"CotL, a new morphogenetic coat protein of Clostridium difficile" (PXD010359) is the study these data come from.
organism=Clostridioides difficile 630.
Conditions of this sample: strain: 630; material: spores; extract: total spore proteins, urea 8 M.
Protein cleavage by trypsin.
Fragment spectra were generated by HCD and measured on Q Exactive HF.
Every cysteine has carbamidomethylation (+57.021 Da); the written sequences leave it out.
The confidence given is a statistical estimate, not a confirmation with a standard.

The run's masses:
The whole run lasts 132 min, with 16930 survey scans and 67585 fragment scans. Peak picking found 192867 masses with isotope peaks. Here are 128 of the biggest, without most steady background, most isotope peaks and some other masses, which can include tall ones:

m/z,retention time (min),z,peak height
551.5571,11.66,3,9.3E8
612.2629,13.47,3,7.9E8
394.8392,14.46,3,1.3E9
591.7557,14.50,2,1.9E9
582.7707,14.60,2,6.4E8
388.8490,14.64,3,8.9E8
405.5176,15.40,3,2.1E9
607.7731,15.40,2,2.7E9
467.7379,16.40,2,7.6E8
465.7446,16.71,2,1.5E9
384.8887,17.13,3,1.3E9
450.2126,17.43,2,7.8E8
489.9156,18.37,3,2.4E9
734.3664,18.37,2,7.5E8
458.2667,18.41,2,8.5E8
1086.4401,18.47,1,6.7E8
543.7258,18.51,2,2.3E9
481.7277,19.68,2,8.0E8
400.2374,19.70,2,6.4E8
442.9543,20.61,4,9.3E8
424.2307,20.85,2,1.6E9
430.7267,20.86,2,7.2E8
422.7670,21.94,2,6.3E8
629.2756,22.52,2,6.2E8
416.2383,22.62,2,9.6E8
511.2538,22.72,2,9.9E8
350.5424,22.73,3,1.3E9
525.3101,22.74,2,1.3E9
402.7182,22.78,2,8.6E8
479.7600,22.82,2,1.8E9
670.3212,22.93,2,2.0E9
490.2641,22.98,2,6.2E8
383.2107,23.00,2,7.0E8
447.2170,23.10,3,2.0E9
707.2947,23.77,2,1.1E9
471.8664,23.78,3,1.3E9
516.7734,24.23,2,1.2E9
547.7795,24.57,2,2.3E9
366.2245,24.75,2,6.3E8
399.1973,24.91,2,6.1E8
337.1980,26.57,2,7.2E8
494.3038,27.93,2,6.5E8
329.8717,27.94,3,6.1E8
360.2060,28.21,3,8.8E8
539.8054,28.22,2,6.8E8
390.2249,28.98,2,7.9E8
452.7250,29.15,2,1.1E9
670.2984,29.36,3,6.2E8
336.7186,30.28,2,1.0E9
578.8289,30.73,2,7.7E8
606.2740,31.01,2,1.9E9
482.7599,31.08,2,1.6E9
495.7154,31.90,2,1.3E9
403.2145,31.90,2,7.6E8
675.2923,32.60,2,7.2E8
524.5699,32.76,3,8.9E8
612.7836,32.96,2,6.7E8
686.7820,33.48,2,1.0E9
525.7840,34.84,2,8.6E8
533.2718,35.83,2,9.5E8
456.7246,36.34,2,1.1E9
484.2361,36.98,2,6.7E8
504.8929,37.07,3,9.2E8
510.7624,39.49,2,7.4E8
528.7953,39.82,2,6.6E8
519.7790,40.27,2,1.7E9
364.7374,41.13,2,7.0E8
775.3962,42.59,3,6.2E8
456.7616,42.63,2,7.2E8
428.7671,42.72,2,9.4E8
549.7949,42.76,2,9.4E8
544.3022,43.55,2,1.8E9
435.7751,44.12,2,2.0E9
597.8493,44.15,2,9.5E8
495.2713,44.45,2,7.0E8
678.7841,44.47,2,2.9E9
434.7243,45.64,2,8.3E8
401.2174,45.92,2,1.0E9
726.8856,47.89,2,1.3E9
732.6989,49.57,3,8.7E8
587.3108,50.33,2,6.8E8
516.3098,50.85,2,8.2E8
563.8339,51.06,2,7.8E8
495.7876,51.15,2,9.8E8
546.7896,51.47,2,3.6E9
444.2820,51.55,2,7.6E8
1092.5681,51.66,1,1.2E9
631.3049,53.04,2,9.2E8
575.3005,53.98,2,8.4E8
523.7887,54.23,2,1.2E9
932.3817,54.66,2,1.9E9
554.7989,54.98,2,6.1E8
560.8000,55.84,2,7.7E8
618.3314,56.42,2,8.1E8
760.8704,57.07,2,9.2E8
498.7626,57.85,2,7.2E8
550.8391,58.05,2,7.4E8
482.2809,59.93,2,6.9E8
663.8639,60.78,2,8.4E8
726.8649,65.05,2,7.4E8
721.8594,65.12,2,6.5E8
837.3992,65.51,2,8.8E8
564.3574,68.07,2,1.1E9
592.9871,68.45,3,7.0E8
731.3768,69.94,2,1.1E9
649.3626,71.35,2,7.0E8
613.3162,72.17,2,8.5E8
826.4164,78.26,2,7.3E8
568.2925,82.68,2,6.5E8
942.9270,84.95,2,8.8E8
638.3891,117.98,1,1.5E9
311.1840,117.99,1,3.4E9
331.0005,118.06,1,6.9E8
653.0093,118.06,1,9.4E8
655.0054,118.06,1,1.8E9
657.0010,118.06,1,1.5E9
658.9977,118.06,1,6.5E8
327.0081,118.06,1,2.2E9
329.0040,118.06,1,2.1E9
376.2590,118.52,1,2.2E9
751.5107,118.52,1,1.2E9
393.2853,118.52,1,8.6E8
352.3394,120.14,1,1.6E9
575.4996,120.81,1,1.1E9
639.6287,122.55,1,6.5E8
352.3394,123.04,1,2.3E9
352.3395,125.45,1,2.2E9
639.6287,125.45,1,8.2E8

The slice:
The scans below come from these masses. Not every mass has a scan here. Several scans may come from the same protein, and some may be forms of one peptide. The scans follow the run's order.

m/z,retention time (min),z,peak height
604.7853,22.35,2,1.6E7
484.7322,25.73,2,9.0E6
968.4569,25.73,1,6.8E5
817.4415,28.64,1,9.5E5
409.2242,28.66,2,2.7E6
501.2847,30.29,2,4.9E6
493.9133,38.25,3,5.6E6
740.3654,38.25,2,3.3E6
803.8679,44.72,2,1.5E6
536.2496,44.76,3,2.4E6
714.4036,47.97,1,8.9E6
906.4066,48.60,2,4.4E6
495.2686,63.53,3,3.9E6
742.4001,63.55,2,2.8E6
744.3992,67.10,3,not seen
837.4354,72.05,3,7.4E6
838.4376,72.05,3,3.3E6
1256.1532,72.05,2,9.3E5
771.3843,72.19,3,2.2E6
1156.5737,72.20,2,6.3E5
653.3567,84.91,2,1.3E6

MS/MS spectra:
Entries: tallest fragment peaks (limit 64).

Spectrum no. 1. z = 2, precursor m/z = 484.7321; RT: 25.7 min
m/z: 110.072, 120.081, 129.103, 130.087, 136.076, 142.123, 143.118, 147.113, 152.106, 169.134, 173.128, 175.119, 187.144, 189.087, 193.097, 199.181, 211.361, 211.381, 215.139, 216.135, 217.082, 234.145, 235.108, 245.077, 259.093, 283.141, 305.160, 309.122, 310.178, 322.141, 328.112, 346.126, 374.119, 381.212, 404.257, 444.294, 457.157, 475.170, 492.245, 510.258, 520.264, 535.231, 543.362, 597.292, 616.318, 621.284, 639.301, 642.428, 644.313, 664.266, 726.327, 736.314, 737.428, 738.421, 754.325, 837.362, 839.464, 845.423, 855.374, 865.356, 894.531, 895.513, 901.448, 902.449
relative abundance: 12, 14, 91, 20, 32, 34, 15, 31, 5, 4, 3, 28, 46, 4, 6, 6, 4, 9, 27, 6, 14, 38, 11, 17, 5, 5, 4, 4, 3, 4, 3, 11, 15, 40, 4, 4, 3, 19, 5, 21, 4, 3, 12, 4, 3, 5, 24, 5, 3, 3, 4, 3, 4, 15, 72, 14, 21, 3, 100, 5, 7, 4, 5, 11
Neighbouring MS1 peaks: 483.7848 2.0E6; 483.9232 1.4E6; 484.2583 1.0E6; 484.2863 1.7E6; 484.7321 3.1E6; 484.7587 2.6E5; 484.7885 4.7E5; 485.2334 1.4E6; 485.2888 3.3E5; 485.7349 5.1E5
Peak identities: y1 147.11; y2 234.15; y3 381.21; y4 510.26; y5 639.30; y6 754.33; y7 855.37; b2 215.14; y1-H2O 129.10; y1-NH3 130.09; y2-H2O 216.14; y4-H2O 492.25; y5-H2O 621.28; y6-H2O 736.31; y7-H2O 837.36; a2 187.14; int TD-CO 189.09; int TD 217.08; int FS 235.11; int DE 245.08; int EE 259.09; int TDE 346.13; int DEE 374.12; int TDEE 475.17; imm(F) 120.08
Best hit: ITDEEFSK
Chance of being right: 99%
From: Phosphoribosylformylglycinamidine synthase (purL, Q18CW3)

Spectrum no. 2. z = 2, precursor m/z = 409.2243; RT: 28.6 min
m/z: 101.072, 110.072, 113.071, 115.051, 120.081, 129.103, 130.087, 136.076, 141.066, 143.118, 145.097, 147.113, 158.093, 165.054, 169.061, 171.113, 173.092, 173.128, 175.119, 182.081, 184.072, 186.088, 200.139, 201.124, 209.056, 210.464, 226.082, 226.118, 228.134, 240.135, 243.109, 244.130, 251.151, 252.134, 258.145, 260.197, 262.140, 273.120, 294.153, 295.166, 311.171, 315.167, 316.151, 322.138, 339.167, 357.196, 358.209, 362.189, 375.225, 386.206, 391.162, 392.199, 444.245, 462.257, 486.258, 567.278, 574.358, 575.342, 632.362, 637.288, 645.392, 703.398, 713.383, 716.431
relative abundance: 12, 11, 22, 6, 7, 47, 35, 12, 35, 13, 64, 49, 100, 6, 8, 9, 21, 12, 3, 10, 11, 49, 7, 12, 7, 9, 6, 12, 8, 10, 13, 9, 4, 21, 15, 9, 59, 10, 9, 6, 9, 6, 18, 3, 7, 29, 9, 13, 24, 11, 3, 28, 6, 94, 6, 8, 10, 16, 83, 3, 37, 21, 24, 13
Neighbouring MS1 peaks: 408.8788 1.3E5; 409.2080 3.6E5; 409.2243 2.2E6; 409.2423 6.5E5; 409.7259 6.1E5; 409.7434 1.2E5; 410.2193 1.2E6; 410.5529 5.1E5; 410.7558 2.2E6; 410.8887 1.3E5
Peak identities: y1 147.11; y2 262.14; y3 375.23; y4 462.26; y5 575.34; y6 632.36; y7 703.40; b2 186.09; b3 243.11; y1-H2O 129.10; y1-NH3 130.09; y2-H2O 244.13; y4-H2O 444.25; b2-NH3 169.06; b3-NH3 226.08; b4-NH3 339.17; a2 158.09; int GI-CO 143.12; int GI 171.11; int IS-CO 173.13; int IS 201.12; int GIS-H2O 240.14; int GIS 258.15; int SLD 316.15
Best hit: NAGISLDK
Chance of being right: 99%
From: Adenylate kinase (adk, Q18CH9)

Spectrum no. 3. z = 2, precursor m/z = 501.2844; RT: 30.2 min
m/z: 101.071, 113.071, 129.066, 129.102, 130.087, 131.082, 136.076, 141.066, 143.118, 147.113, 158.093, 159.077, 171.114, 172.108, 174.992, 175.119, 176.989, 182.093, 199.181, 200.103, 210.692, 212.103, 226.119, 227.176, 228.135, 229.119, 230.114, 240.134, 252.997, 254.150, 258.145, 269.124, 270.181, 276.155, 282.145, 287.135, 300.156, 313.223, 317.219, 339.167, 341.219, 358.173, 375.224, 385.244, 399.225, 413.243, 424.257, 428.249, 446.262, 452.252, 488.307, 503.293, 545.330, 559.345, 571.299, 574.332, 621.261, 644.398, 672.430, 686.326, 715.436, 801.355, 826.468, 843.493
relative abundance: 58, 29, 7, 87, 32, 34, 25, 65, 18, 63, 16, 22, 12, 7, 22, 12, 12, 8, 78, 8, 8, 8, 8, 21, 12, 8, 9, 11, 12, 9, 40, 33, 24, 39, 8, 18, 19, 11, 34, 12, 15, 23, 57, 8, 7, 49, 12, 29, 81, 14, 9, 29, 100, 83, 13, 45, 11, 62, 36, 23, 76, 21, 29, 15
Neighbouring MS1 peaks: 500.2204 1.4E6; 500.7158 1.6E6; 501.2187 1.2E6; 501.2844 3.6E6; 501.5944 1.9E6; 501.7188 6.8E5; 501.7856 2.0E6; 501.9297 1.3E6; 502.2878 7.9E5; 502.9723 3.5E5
Peak identities: y1 147.11; y2 276.16; y3 375.22; y4 488.31; y5 545.33; y6 644.40; y7 715.44; y8 843.49; b2 159.08; b3 287.14; b4 358.17; y1-H2O 129.10; y1-NH3 130.09; y2-H2O 258.15; y8-NH3 826.47; y8-H2O++ 413.24; b2-H2O 141.07; b3-H2O 269.12; a2 131.08; int AV-CO 143.12; int AV 171.11; int QA-CO 172.11; int QA 200.10; int TQ-H2O 212.10; int AVG 228.14; int VE 229.12; int TQ 230.11; int VGI 270.18; int AVGI 341.22; int GIVE 399.23; imm(Q) 101.07
Best hit: GTQAVGIVEK
Chance of being right: 99%
From: Adenylate kinase (adk, Q18CH9)
Another precursor seems to contribute: RWIDDDKASQIR/3 at m/z 501.59, with y1 175.12; y4 503.29; b4 571.30; y5 574.33; b5 686.33; b6 801.36

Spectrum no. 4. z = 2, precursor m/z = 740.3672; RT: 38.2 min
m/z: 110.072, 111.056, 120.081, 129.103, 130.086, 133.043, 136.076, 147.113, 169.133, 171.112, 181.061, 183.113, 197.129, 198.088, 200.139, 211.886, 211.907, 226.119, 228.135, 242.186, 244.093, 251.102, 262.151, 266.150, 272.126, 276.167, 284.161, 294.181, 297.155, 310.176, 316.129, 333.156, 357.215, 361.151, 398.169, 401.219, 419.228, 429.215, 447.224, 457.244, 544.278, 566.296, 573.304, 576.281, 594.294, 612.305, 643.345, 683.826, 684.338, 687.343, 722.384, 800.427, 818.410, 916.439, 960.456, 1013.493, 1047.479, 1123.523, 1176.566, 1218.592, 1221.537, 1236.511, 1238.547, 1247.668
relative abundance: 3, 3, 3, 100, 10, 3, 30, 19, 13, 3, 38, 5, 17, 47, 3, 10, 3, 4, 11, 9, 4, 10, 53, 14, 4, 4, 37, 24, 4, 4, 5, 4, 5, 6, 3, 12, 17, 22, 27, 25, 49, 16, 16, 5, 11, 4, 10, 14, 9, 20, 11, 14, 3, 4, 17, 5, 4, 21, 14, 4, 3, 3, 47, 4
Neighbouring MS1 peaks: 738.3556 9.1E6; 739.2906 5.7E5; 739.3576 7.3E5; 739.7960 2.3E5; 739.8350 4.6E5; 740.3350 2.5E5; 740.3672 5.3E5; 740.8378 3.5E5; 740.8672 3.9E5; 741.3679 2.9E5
Peak identities: y2 262.15; y5 573.30; y6 687.34; y7 800.43; y8 960.46; y9 1123.52; y10 1238.55; y11++ 683.83; b2 242.19; b3 357.22; b10 1218.59; imm(C(cam)) 133.04; imm(Y) 136.08
Best hit: IKDYCINPVDSR
Chance of being right: 99%
From: Phosphoribosylformylglycinamidine synthase (purL, Q18CW3)

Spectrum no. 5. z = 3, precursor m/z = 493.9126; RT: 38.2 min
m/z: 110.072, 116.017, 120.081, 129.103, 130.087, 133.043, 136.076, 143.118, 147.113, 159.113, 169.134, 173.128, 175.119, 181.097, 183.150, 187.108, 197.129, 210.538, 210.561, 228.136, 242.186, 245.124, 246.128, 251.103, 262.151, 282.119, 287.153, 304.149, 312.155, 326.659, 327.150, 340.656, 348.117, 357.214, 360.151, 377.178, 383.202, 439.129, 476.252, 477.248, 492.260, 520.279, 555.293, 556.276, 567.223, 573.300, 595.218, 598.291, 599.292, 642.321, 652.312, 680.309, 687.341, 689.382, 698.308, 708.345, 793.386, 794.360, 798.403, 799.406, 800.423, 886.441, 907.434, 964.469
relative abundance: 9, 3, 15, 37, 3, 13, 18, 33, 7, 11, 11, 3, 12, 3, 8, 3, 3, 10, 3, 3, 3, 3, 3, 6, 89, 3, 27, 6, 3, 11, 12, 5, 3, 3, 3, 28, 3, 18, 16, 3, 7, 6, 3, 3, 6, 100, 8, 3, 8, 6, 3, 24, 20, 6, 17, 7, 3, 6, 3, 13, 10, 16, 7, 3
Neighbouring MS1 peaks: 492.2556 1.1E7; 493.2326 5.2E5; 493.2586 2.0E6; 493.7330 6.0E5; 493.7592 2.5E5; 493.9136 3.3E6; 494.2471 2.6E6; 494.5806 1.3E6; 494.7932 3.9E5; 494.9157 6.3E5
Same neutral mass as scan 4, in a different charge state and at about the same time. Shared peaks include scan 4's b2, b3, y2, y5, y6 and y7.
Peak identities: y1 175.12; y2 262.15; y3 377.18; y4 476.25; y5 573.30; y5++ 287.15; y6 687.34; y7 800.42; b2 242.19; b3 357.21; b4 520.28; b5 680.31; b5++ 340.66; b6 793.39; b7 907.43; y2-NH3 245.12; y3-NH3 360.15; y5-H2O 555.29; y5-NH3 556.28; a5 652.31; int PV-CO 169.13; int PV 197.13; int IN 228.14; int PVD 312.16; int DYC 439.13; int KDYC 567.22; imm(C(cam)) 133.04; imm(Y) 136.08
Best hit: IKDYCINPVDSR
Chance of being right: 98%
From: Phosphoribosylformylglycinamidine synthase (purL, Q18CW3)

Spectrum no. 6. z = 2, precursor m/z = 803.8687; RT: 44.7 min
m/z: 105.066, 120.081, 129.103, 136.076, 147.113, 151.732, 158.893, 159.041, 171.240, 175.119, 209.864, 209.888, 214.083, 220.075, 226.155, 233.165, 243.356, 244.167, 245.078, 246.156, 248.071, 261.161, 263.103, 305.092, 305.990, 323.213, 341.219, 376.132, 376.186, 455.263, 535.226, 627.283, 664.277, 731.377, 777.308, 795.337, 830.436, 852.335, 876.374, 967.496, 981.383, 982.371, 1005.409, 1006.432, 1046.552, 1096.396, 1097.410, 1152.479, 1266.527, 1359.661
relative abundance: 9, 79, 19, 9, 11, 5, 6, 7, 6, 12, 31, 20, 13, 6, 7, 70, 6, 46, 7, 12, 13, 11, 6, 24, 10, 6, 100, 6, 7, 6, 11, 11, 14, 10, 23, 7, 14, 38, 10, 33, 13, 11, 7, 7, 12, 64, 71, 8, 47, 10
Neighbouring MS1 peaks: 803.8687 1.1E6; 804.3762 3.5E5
Peak identities: y1 147.11; y2 244.17; y3 341.22; y4 455.26; y6 731.38; y7 830.44; y8 967.50; y12 1359.66; b2 248.07; b3 305.09; b4 376.13; b7 777.31; b8 876.37; b9 1005.41; b10 1152.48; b11 1266.53; y1-H2O 129.10; y2-H2O 226.16; a2 220.08; int VEF 376.19; imm(F) 120.08; imm(Y) 136.08
Best hit: SCGATYHVEFNPPK
Chance of being right: 99%
From: Adenylate kinase (adk, Q18CH9)

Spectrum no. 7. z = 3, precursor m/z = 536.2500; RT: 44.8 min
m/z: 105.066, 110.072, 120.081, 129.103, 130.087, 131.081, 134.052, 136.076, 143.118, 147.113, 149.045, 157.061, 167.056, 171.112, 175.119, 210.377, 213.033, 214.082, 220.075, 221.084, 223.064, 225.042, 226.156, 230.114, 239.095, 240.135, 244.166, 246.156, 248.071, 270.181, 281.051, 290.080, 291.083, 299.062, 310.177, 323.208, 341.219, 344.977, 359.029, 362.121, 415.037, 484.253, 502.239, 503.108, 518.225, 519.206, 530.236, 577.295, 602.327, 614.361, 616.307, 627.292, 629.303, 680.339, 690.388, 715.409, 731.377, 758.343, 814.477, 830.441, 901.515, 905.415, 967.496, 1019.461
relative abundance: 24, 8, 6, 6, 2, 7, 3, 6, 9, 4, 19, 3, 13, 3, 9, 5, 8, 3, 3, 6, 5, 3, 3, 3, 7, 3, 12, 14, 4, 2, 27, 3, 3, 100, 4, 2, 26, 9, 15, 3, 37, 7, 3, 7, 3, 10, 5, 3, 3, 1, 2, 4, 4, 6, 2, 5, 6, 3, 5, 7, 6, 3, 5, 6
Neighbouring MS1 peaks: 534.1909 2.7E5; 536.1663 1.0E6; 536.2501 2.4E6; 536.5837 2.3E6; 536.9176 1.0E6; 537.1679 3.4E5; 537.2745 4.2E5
Same neutral mass as scan 6, in a different charge state and at about the same time. The peaks in common include that scan's b2, y1, y2, y3, y6, y7 and y8.
Peak identities: y1 147.11; y2 244.17; y3 341.22; y3++ 171.11; y5 602.33; y6 731.38; y7 830.44; y8 967.50; y8++ 484.25; y10++ 616.31; y12++ 680.34; b2 248.07; y1-H2O 129.10; y1-NH3 130.09; y2-H2O 226.16; y3-H2O 323.21; a2 220.08; p-H2O+++ 530.24; int GAT 230.11; imm(H) 110.07; imm(F) 120.08; imm(Y) 136.08
Best hit: SCGATYHVEFNPPK
Chance of being right: 99%
From: Adenylate kinase (adk, Q18CH9)

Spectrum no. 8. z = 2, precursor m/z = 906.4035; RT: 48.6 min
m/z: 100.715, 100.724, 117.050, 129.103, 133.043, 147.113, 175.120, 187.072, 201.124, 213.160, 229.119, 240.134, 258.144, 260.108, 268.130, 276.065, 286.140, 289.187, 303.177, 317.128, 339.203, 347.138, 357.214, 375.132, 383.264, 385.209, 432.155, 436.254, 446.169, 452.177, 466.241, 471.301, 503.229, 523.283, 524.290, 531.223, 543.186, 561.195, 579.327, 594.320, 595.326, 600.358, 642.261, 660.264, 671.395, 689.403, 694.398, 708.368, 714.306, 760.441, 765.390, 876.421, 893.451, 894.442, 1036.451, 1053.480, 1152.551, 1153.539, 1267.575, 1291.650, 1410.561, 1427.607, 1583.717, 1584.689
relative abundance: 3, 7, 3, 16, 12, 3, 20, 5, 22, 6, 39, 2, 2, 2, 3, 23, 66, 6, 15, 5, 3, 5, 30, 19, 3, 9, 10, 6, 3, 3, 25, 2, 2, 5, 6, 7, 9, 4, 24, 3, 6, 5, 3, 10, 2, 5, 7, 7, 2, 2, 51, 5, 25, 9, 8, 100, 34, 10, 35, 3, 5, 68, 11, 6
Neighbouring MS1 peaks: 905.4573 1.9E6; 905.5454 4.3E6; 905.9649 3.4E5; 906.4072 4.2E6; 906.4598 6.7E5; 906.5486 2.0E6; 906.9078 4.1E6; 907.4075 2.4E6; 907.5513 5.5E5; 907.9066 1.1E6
Peak identities: y1 175.12; y2 303.18; y3 466.24; y4 579.33; y5 708.37; y6 765.39; y7 893.45; y8 1053.48; y9 1152.55; y10 1267.58; y11 1427.61; y11++ 714.31; b2 229.12; b3 286.14; b4 385.21; b6 660.26; y7-NH3 876.42; y8-NH3 1036.45; b3-H2O 268.13; b6-H2O 642.26; a2 201.12; a3 258.14; a4 357.21; int EG 187.07; int VC 260.11; int CD 276.07; int GVC 317.13; int VCD 375.13; int GVCD 432.16; int EGVC 446.17; imm(C(cam)) 133.04
Best hit: VEGVCDVCQGELYQR
Chance of being right: 99%
From: Adenylate kinase (adk, Q18CH9)

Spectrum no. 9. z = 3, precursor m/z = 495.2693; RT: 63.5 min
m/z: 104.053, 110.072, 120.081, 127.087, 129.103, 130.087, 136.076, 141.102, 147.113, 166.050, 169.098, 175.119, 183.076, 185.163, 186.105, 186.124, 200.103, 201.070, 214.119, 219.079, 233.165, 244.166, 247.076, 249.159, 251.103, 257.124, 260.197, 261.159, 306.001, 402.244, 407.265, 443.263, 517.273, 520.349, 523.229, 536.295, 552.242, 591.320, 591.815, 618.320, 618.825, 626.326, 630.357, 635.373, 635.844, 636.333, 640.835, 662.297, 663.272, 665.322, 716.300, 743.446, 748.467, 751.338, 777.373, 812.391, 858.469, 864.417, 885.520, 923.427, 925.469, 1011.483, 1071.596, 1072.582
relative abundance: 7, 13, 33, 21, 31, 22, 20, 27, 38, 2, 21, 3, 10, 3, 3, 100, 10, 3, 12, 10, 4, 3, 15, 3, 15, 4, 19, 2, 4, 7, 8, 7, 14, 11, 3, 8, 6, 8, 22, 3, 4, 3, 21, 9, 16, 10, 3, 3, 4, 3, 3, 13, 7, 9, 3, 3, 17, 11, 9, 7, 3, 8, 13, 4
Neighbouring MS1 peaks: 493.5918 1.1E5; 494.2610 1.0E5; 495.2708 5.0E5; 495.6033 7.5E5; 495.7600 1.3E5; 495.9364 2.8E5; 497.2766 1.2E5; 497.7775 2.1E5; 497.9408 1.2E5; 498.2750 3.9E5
Peak identities: y1 147.11; y2 260.20; y3 407.27; y4 520.35; y5 635.37; y6 748.47; y7 885.52; y7++ 443.26; y9++ 536.30; y11++ 635.84; b2 214.12; y1-H2O 129.10; y1-NH3 130.09; y10-H2O++ 591.32; y10-NH3++ 591.82; a2 186.12; int AQ 200.10; int IF-CO 233.17; int AQG 257.12; int IF 261.16; imm(H) 110.07; imm(F) 120.08
Best hit: NVAQGEHLDIFLK
Chance of being right: 99%
From: Adenylate kinase (adk, Q18CH9)
Another precursor seems to contribute: MDIIDNLR/2 at m/z 495.26, with y1 175.12; b2 247.08; y3 402.24; y4 517.27; y5 630.36; y6 743.45; y7 858.47

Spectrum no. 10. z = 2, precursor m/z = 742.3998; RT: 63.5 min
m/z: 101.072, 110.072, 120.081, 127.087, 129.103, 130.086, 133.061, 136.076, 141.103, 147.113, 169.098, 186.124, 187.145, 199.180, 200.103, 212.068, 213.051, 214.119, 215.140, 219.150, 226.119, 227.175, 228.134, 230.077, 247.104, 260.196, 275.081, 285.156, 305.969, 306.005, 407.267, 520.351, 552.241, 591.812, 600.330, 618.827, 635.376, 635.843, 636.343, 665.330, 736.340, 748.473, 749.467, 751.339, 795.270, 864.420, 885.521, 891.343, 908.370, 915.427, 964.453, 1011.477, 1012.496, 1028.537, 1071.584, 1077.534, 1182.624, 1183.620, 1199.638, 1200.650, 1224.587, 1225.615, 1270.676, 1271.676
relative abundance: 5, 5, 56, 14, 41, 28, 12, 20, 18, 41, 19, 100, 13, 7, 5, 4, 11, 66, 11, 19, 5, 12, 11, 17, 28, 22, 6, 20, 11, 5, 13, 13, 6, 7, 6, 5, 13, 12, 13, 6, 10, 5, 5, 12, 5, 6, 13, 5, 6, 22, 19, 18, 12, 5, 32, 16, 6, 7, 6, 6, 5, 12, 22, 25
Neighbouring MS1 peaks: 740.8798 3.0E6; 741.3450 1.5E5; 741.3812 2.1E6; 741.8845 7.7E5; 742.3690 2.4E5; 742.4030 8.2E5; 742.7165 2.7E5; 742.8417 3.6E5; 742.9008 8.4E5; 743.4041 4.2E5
The same neutral mass as scan 9, in a different charge state and at about the same time. Recurring here: that scan's b2, y1, y2, y3, y4, y5, y7 and y11++.
Peak identities: y1 147.11; y2 260.20; y3 407.27; y4 520.35; y5 635.38; y7 885.52; y9 1071.58; y10 1199.64; y10++ 600.33; y11 1270.68; y11++ 635.84; b2 214.12; b3 285.16; b7 736.34; b9 964.45; b10 1077.53; b11 1224.59; y1-H2O 129.10; y1-NH3 130.09; y10-NH3 1182.62; y10-NH3++ 591.81; a2 186.12; int AQ 200.10; imm(Q) 101.07; imm(H) 110.07; imm(F) 120.08; y11++ isotope 636.34; y10-NH3 isotope 1183.62; y10 isotope 1200.65; y11 isotope 1271.68
Best hit: NVAQGEHLDIFLK
Chance of being right: 99%
From: Adenylate kinase (adk, Q18CH9)

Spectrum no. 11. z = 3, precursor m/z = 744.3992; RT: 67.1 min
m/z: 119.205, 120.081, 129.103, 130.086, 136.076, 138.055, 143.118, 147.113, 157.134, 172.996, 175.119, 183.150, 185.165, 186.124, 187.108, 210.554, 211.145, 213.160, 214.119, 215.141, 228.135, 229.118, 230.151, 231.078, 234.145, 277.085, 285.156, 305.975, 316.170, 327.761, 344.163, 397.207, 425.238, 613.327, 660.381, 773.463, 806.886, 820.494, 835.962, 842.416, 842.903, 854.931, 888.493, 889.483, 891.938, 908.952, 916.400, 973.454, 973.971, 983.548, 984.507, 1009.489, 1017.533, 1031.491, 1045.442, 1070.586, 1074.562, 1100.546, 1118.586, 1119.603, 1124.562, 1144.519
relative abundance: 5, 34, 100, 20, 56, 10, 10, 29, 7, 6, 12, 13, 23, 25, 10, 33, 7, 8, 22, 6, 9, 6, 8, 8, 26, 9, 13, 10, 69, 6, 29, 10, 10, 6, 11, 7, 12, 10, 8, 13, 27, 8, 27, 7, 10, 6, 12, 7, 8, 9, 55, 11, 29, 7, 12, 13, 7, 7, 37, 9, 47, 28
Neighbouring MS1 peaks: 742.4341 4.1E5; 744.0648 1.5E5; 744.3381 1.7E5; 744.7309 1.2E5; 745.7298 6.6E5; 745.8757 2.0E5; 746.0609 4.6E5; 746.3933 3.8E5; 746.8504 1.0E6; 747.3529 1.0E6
Peak identities: y1 147.11; y2 234.15; y3 397.21; y8 984.51; b5 660.38; b6 773.46; b7 888.49; b8 1017.53; b9 1118.59; b14++ 835.96; y1-H2O 129.10; y1-NH3 130.09; int PLVD 425.24; imm(Y) 136.08
Best hit: RIQVYLDETKPLVDYYSK selected as M+1
Chance of being right: 99%
From: Adenylate kinase (adk, Q18CH9)

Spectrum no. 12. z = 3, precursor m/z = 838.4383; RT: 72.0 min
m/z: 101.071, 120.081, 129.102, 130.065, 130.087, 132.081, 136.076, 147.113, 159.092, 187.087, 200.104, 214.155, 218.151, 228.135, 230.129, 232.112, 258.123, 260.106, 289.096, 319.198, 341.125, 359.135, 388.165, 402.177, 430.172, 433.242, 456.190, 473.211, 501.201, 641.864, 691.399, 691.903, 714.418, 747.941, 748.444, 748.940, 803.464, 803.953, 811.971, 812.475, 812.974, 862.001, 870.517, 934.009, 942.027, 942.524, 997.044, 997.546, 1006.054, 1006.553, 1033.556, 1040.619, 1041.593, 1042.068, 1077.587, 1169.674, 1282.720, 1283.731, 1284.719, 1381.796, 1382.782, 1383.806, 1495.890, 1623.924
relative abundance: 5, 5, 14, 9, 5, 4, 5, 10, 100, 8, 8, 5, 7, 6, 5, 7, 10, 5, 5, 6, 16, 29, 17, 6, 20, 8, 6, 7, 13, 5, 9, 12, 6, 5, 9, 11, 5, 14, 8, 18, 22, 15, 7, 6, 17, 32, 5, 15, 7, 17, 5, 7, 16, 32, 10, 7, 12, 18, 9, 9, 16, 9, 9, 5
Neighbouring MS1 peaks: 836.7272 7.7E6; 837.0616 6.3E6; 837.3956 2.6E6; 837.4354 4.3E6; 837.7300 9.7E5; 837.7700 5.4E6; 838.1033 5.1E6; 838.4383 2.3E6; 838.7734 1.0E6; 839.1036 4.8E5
Peak identities: y1 147.11; y2 218.15; y3 319.20; y4 433.24; y7 714.42; y8 870.52; y10 1040.62; y12 1282.72; y12++ 641.86; y13 1381.80; y13++ 691.40; y14++ 747.94; y15++ 811.97; b3 359.14; b4 430.17; y1-H2O 129.10; y1-NH3 130.09; y15-NH3++ 803.46; y18-NH3++ 997.04; b3-H2O 341.13; a4 402.18; int QCV 388.17; imm(Q) 101.07; imm(W) 159.09; y13++ isotope 691.90; y14++ isotope 748.44; y14++ 2nd isotope 748.94; y15++ isotope 812.48; y15++ 2nd isotope 812.97; y18-NH3++ isotope 997.55; y12 isotope 1283.73
Best hit: GDWAAQCVQIVNQGIRPAINTAK selected as M+3
Chance of being right: 70%
Alternatives: GDWAAQCVQ(deam)IVNQGIRPAINTAK selected as M+2 (30%)
From: Phosphoribosylformylglycinamidine synthase (purL, Q18CW3)

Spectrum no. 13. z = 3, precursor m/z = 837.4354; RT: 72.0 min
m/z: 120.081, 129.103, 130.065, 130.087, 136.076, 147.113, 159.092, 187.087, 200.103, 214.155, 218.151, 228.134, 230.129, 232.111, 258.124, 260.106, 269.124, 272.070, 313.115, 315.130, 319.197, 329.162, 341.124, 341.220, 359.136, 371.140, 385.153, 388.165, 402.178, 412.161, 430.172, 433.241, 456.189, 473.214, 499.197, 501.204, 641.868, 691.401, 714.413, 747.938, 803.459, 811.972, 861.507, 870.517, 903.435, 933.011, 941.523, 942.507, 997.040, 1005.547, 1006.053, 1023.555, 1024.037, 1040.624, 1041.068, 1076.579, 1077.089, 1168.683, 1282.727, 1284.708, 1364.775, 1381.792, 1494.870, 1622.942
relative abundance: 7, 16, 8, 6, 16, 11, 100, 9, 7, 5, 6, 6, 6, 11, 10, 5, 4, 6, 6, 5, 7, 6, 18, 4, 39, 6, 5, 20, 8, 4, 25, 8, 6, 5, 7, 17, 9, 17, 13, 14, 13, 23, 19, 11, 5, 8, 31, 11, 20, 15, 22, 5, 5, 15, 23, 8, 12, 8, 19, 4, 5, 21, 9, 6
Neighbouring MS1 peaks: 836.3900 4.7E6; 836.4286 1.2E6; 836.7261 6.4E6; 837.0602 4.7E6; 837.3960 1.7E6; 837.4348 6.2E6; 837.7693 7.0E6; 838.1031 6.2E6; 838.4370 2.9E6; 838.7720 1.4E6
Peak identities: y1 147.11; y2 218.15; y3 319.20; y4 433.24; y7 714.41; y8 870.52; y10 1040.62; y11 1168.68; y12 1282.73; y12++ 641.87; y13 1381.79; y13++ 691.40; y14 1494.87; y14++ 747.94; y15 1622.94; y15++ 811.97; y16++ 861.51; y17++ 941.52; y18++ 1005.55; y19++ 1041.07; y20++ 1076.58; b3 359.14; b4 430.17; b5 501.20; y1-H2O 129.10; y1-NH3 130.09; y13-NH3 1364.78; y15-NH3++ 803.46; y17-NH3++ 933.01; y18-NH3++ 997.04; b3-H2O 341.12; b4-H2O 412.16; a4 402.18; a5 473.21; int AQ 200.10; int VQ 228.13; int WA-CO 230.13; int CV-CO 232.11; int WA 258.12; int CV 260.11; int WAA 329.16; int VQI 341.22; int QCV 388.17; imm(W) 159.09; y18++ isotope 1006.05; y20++ isotope 1077.09
Best hit: GDWAAQCVQIVNQGIRPAINTAK
Chance of being right: 99%
From: Phosphoribosylformylglycinamidine synthase (purL, Q18CW3)

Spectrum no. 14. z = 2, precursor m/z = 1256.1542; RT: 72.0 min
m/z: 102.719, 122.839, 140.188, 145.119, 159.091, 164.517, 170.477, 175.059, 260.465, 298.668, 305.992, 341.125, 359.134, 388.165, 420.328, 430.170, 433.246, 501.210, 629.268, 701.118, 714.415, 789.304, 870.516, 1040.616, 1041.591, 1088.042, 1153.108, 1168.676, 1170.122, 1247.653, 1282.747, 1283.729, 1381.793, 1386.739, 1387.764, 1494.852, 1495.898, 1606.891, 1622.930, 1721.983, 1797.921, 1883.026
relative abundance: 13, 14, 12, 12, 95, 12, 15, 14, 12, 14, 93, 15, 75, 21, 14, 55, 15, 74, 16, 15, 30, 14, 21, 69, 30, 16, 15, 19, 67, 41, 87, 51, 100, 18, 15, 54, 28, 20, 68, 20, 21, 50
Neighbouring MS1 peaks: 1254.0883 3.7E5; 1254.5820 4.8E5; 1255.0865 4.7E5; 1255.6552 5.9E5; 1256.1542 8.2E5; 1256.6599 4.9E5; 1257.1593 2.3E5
Peak identities: y4 433.25; y7 714.42; y8 870.52; y10 1040.62; y11 1168.68; y12 1282.75; y13 1381.79; y14 1494.85; y15 1622.93; y16 1721.98; b3 359.13; b4 430.17; b5 501.21; b6 629.27; b7 789.30; b3-H2O 341.13; b20-NH3++ 1088.04; int QCV 388.17; imm(W) 159.09
Best hit: GDWAAQCVQIVNQGIRPAINTAK selected as M+1
Chance of being right: 95%
From: Phosphoribosylformylglycinamidine synthase (purL, Q18CW3)

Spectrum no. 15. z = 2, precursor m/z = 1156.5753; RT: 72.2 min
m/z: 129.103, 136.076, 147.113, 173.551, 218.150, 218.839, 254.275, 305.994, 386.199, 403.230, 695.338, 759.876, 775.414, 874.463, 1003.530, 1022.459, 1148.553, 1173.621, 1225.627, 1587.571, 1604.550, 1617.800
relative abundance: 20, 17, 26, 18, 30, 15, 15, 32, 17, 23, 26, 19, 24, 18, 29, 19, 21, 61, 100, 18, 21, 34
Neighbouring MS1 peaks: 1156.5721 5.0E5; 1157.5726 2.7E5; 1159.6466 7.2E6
Peak identities: y1 147.11; y2 218.15; y4 403.23; y6 695.34; b6 775.41; b7 874.46; b8 1003.53; b10 1173.62; b13++ 759.88; b14 1617.80; y1-H2O 129.10; y4-NH3 386.20; imm(Y) 136.08
Best hit: ILNRYDVEGISEEVYENAAK
Chance of being right: 90%
From: Phosphoribosylformylglycinamidine synthase (purL, Q18CW3)

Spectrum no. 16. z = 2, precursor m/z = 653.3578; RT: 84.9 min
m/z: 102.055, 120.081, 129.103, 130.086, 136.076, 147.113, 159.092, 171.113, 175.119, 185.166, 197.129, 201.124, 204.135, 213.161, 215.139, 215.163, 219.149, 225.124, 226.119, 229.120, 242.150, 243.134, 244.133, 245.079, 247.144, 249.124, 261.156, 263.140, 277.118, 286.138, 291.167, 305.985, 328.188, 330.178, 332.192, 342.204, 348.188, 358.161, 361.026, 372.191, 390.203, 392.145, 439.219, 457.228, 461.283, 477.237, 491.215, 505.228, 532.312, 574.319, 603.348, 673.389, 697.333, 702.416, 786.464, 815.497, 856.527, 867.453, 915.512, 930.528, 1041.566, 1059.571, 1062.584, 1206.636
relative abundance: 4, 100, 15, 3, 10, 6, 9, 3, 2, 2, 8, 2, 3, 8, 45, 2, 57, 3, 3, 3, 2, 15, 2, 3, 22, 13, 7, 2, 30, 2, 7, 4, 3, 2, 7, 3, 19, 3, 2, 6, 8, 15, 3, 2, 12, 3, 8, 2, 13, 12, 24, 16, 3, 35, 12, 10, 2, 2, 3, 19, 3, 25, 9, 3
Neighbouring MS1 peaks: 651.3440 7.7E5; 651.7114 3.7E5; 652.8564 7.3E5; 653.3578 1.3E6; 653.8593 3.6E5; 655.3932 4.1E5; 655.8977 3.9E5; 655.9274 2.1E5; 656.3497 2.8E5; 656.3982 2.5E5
Peak identities: y1 147.11; y2 204.14; y3 291.17; y4 348.19; y6 532.31; y7 603.35; y8 702.42; y9 815.50; y10 930.53; y11 1059.57; y12 1206.64; b2 247.14; b4 491.22; y1-H2O 129.10; y1-NH3 130.09; y4-H2O 330.18; y11-H2O 1041.57; a2 219.15; int VA 171.11; int IV-CO 185.17; int DI-CO 201.12; int IV 213.16; int DI 229.12; int VAA 242.15; int ED 245.08; int FE-CO 249.12; int FE 277.12; int DIV 328.19; int EDI 358.16; int FED 392.15; int EDIV 457.23; int FEDI 505.23; imm(E) 102.06; imm(F) 120.08
Best hit: VFEDIVAALGSGK
Chance of being right: 99%
From: Adenylate kinase (adk, Q18CH9)

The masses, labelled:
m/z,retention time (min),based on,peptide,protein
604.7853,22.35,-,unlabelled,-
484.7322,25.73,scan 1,ITDEEFSK,purL
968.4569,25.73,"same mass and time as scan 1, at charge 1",ITDEEFSK,purL
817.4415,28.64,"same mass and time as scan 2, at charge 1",NAGISLDK,adk
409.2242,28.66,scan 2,NAGISLDK,adk
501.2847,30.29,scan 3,GTQAVGIVEK,adk
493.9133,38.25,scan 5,IKDYCINPVDSR,purL
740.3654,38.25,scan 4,IKDYCINPVDSR,purL
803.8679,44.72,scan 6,SCGATYHVEFNPPK,adk
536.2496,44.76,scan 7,SCGATYHVEFNPPK,adk
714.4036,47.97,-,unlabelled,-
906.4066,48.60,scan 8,VEGVCDVCQGELYQR,adk
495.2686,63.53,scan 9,NVAQGEHLDIFLK,adk
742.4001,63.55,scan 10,NVAQGEHLDIFLK,adk
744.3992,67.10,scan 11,RIQVYLDETKPLVDYYSK selected as M+1,adk
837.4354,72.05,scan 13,GDWAAQCVQIVNQGIRPAINTAK,purL
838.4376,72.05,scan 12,GDWAAQCVQIVNQGIRPAINTAK selected as M+3 (uncertain),purL
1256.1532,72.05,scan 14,GDWAAQCVQIVNQGIRPAINTAK selected as M+1,purL
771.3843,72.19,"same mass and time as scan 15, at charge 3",ILNRYDVEGISEEVYENAAK,purL
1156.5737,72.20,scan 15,ILNRYDVEGISEEVYENAAK,purL
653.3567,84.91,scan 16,VFEDIVAALGSGK,adk

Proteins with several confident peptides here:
- Scans 1, 4, 5, 12, 13, 14 and 15: 4 peptides of Phosphoribosylformylglycinamidine synthase (purL, Q18CW3). These scans cover residues 47-66, 104-126 and 134-153 of its 1268 residues.
- Scans 2, 3, 6, 7, 8, 9, 10, 11 and 16: 7 peptides of Adenylate kinase (adk, Q18CH9). These scans cover residues 14-23, 89-109, 132-160, 171-188 and 204-216 of its 216 residues.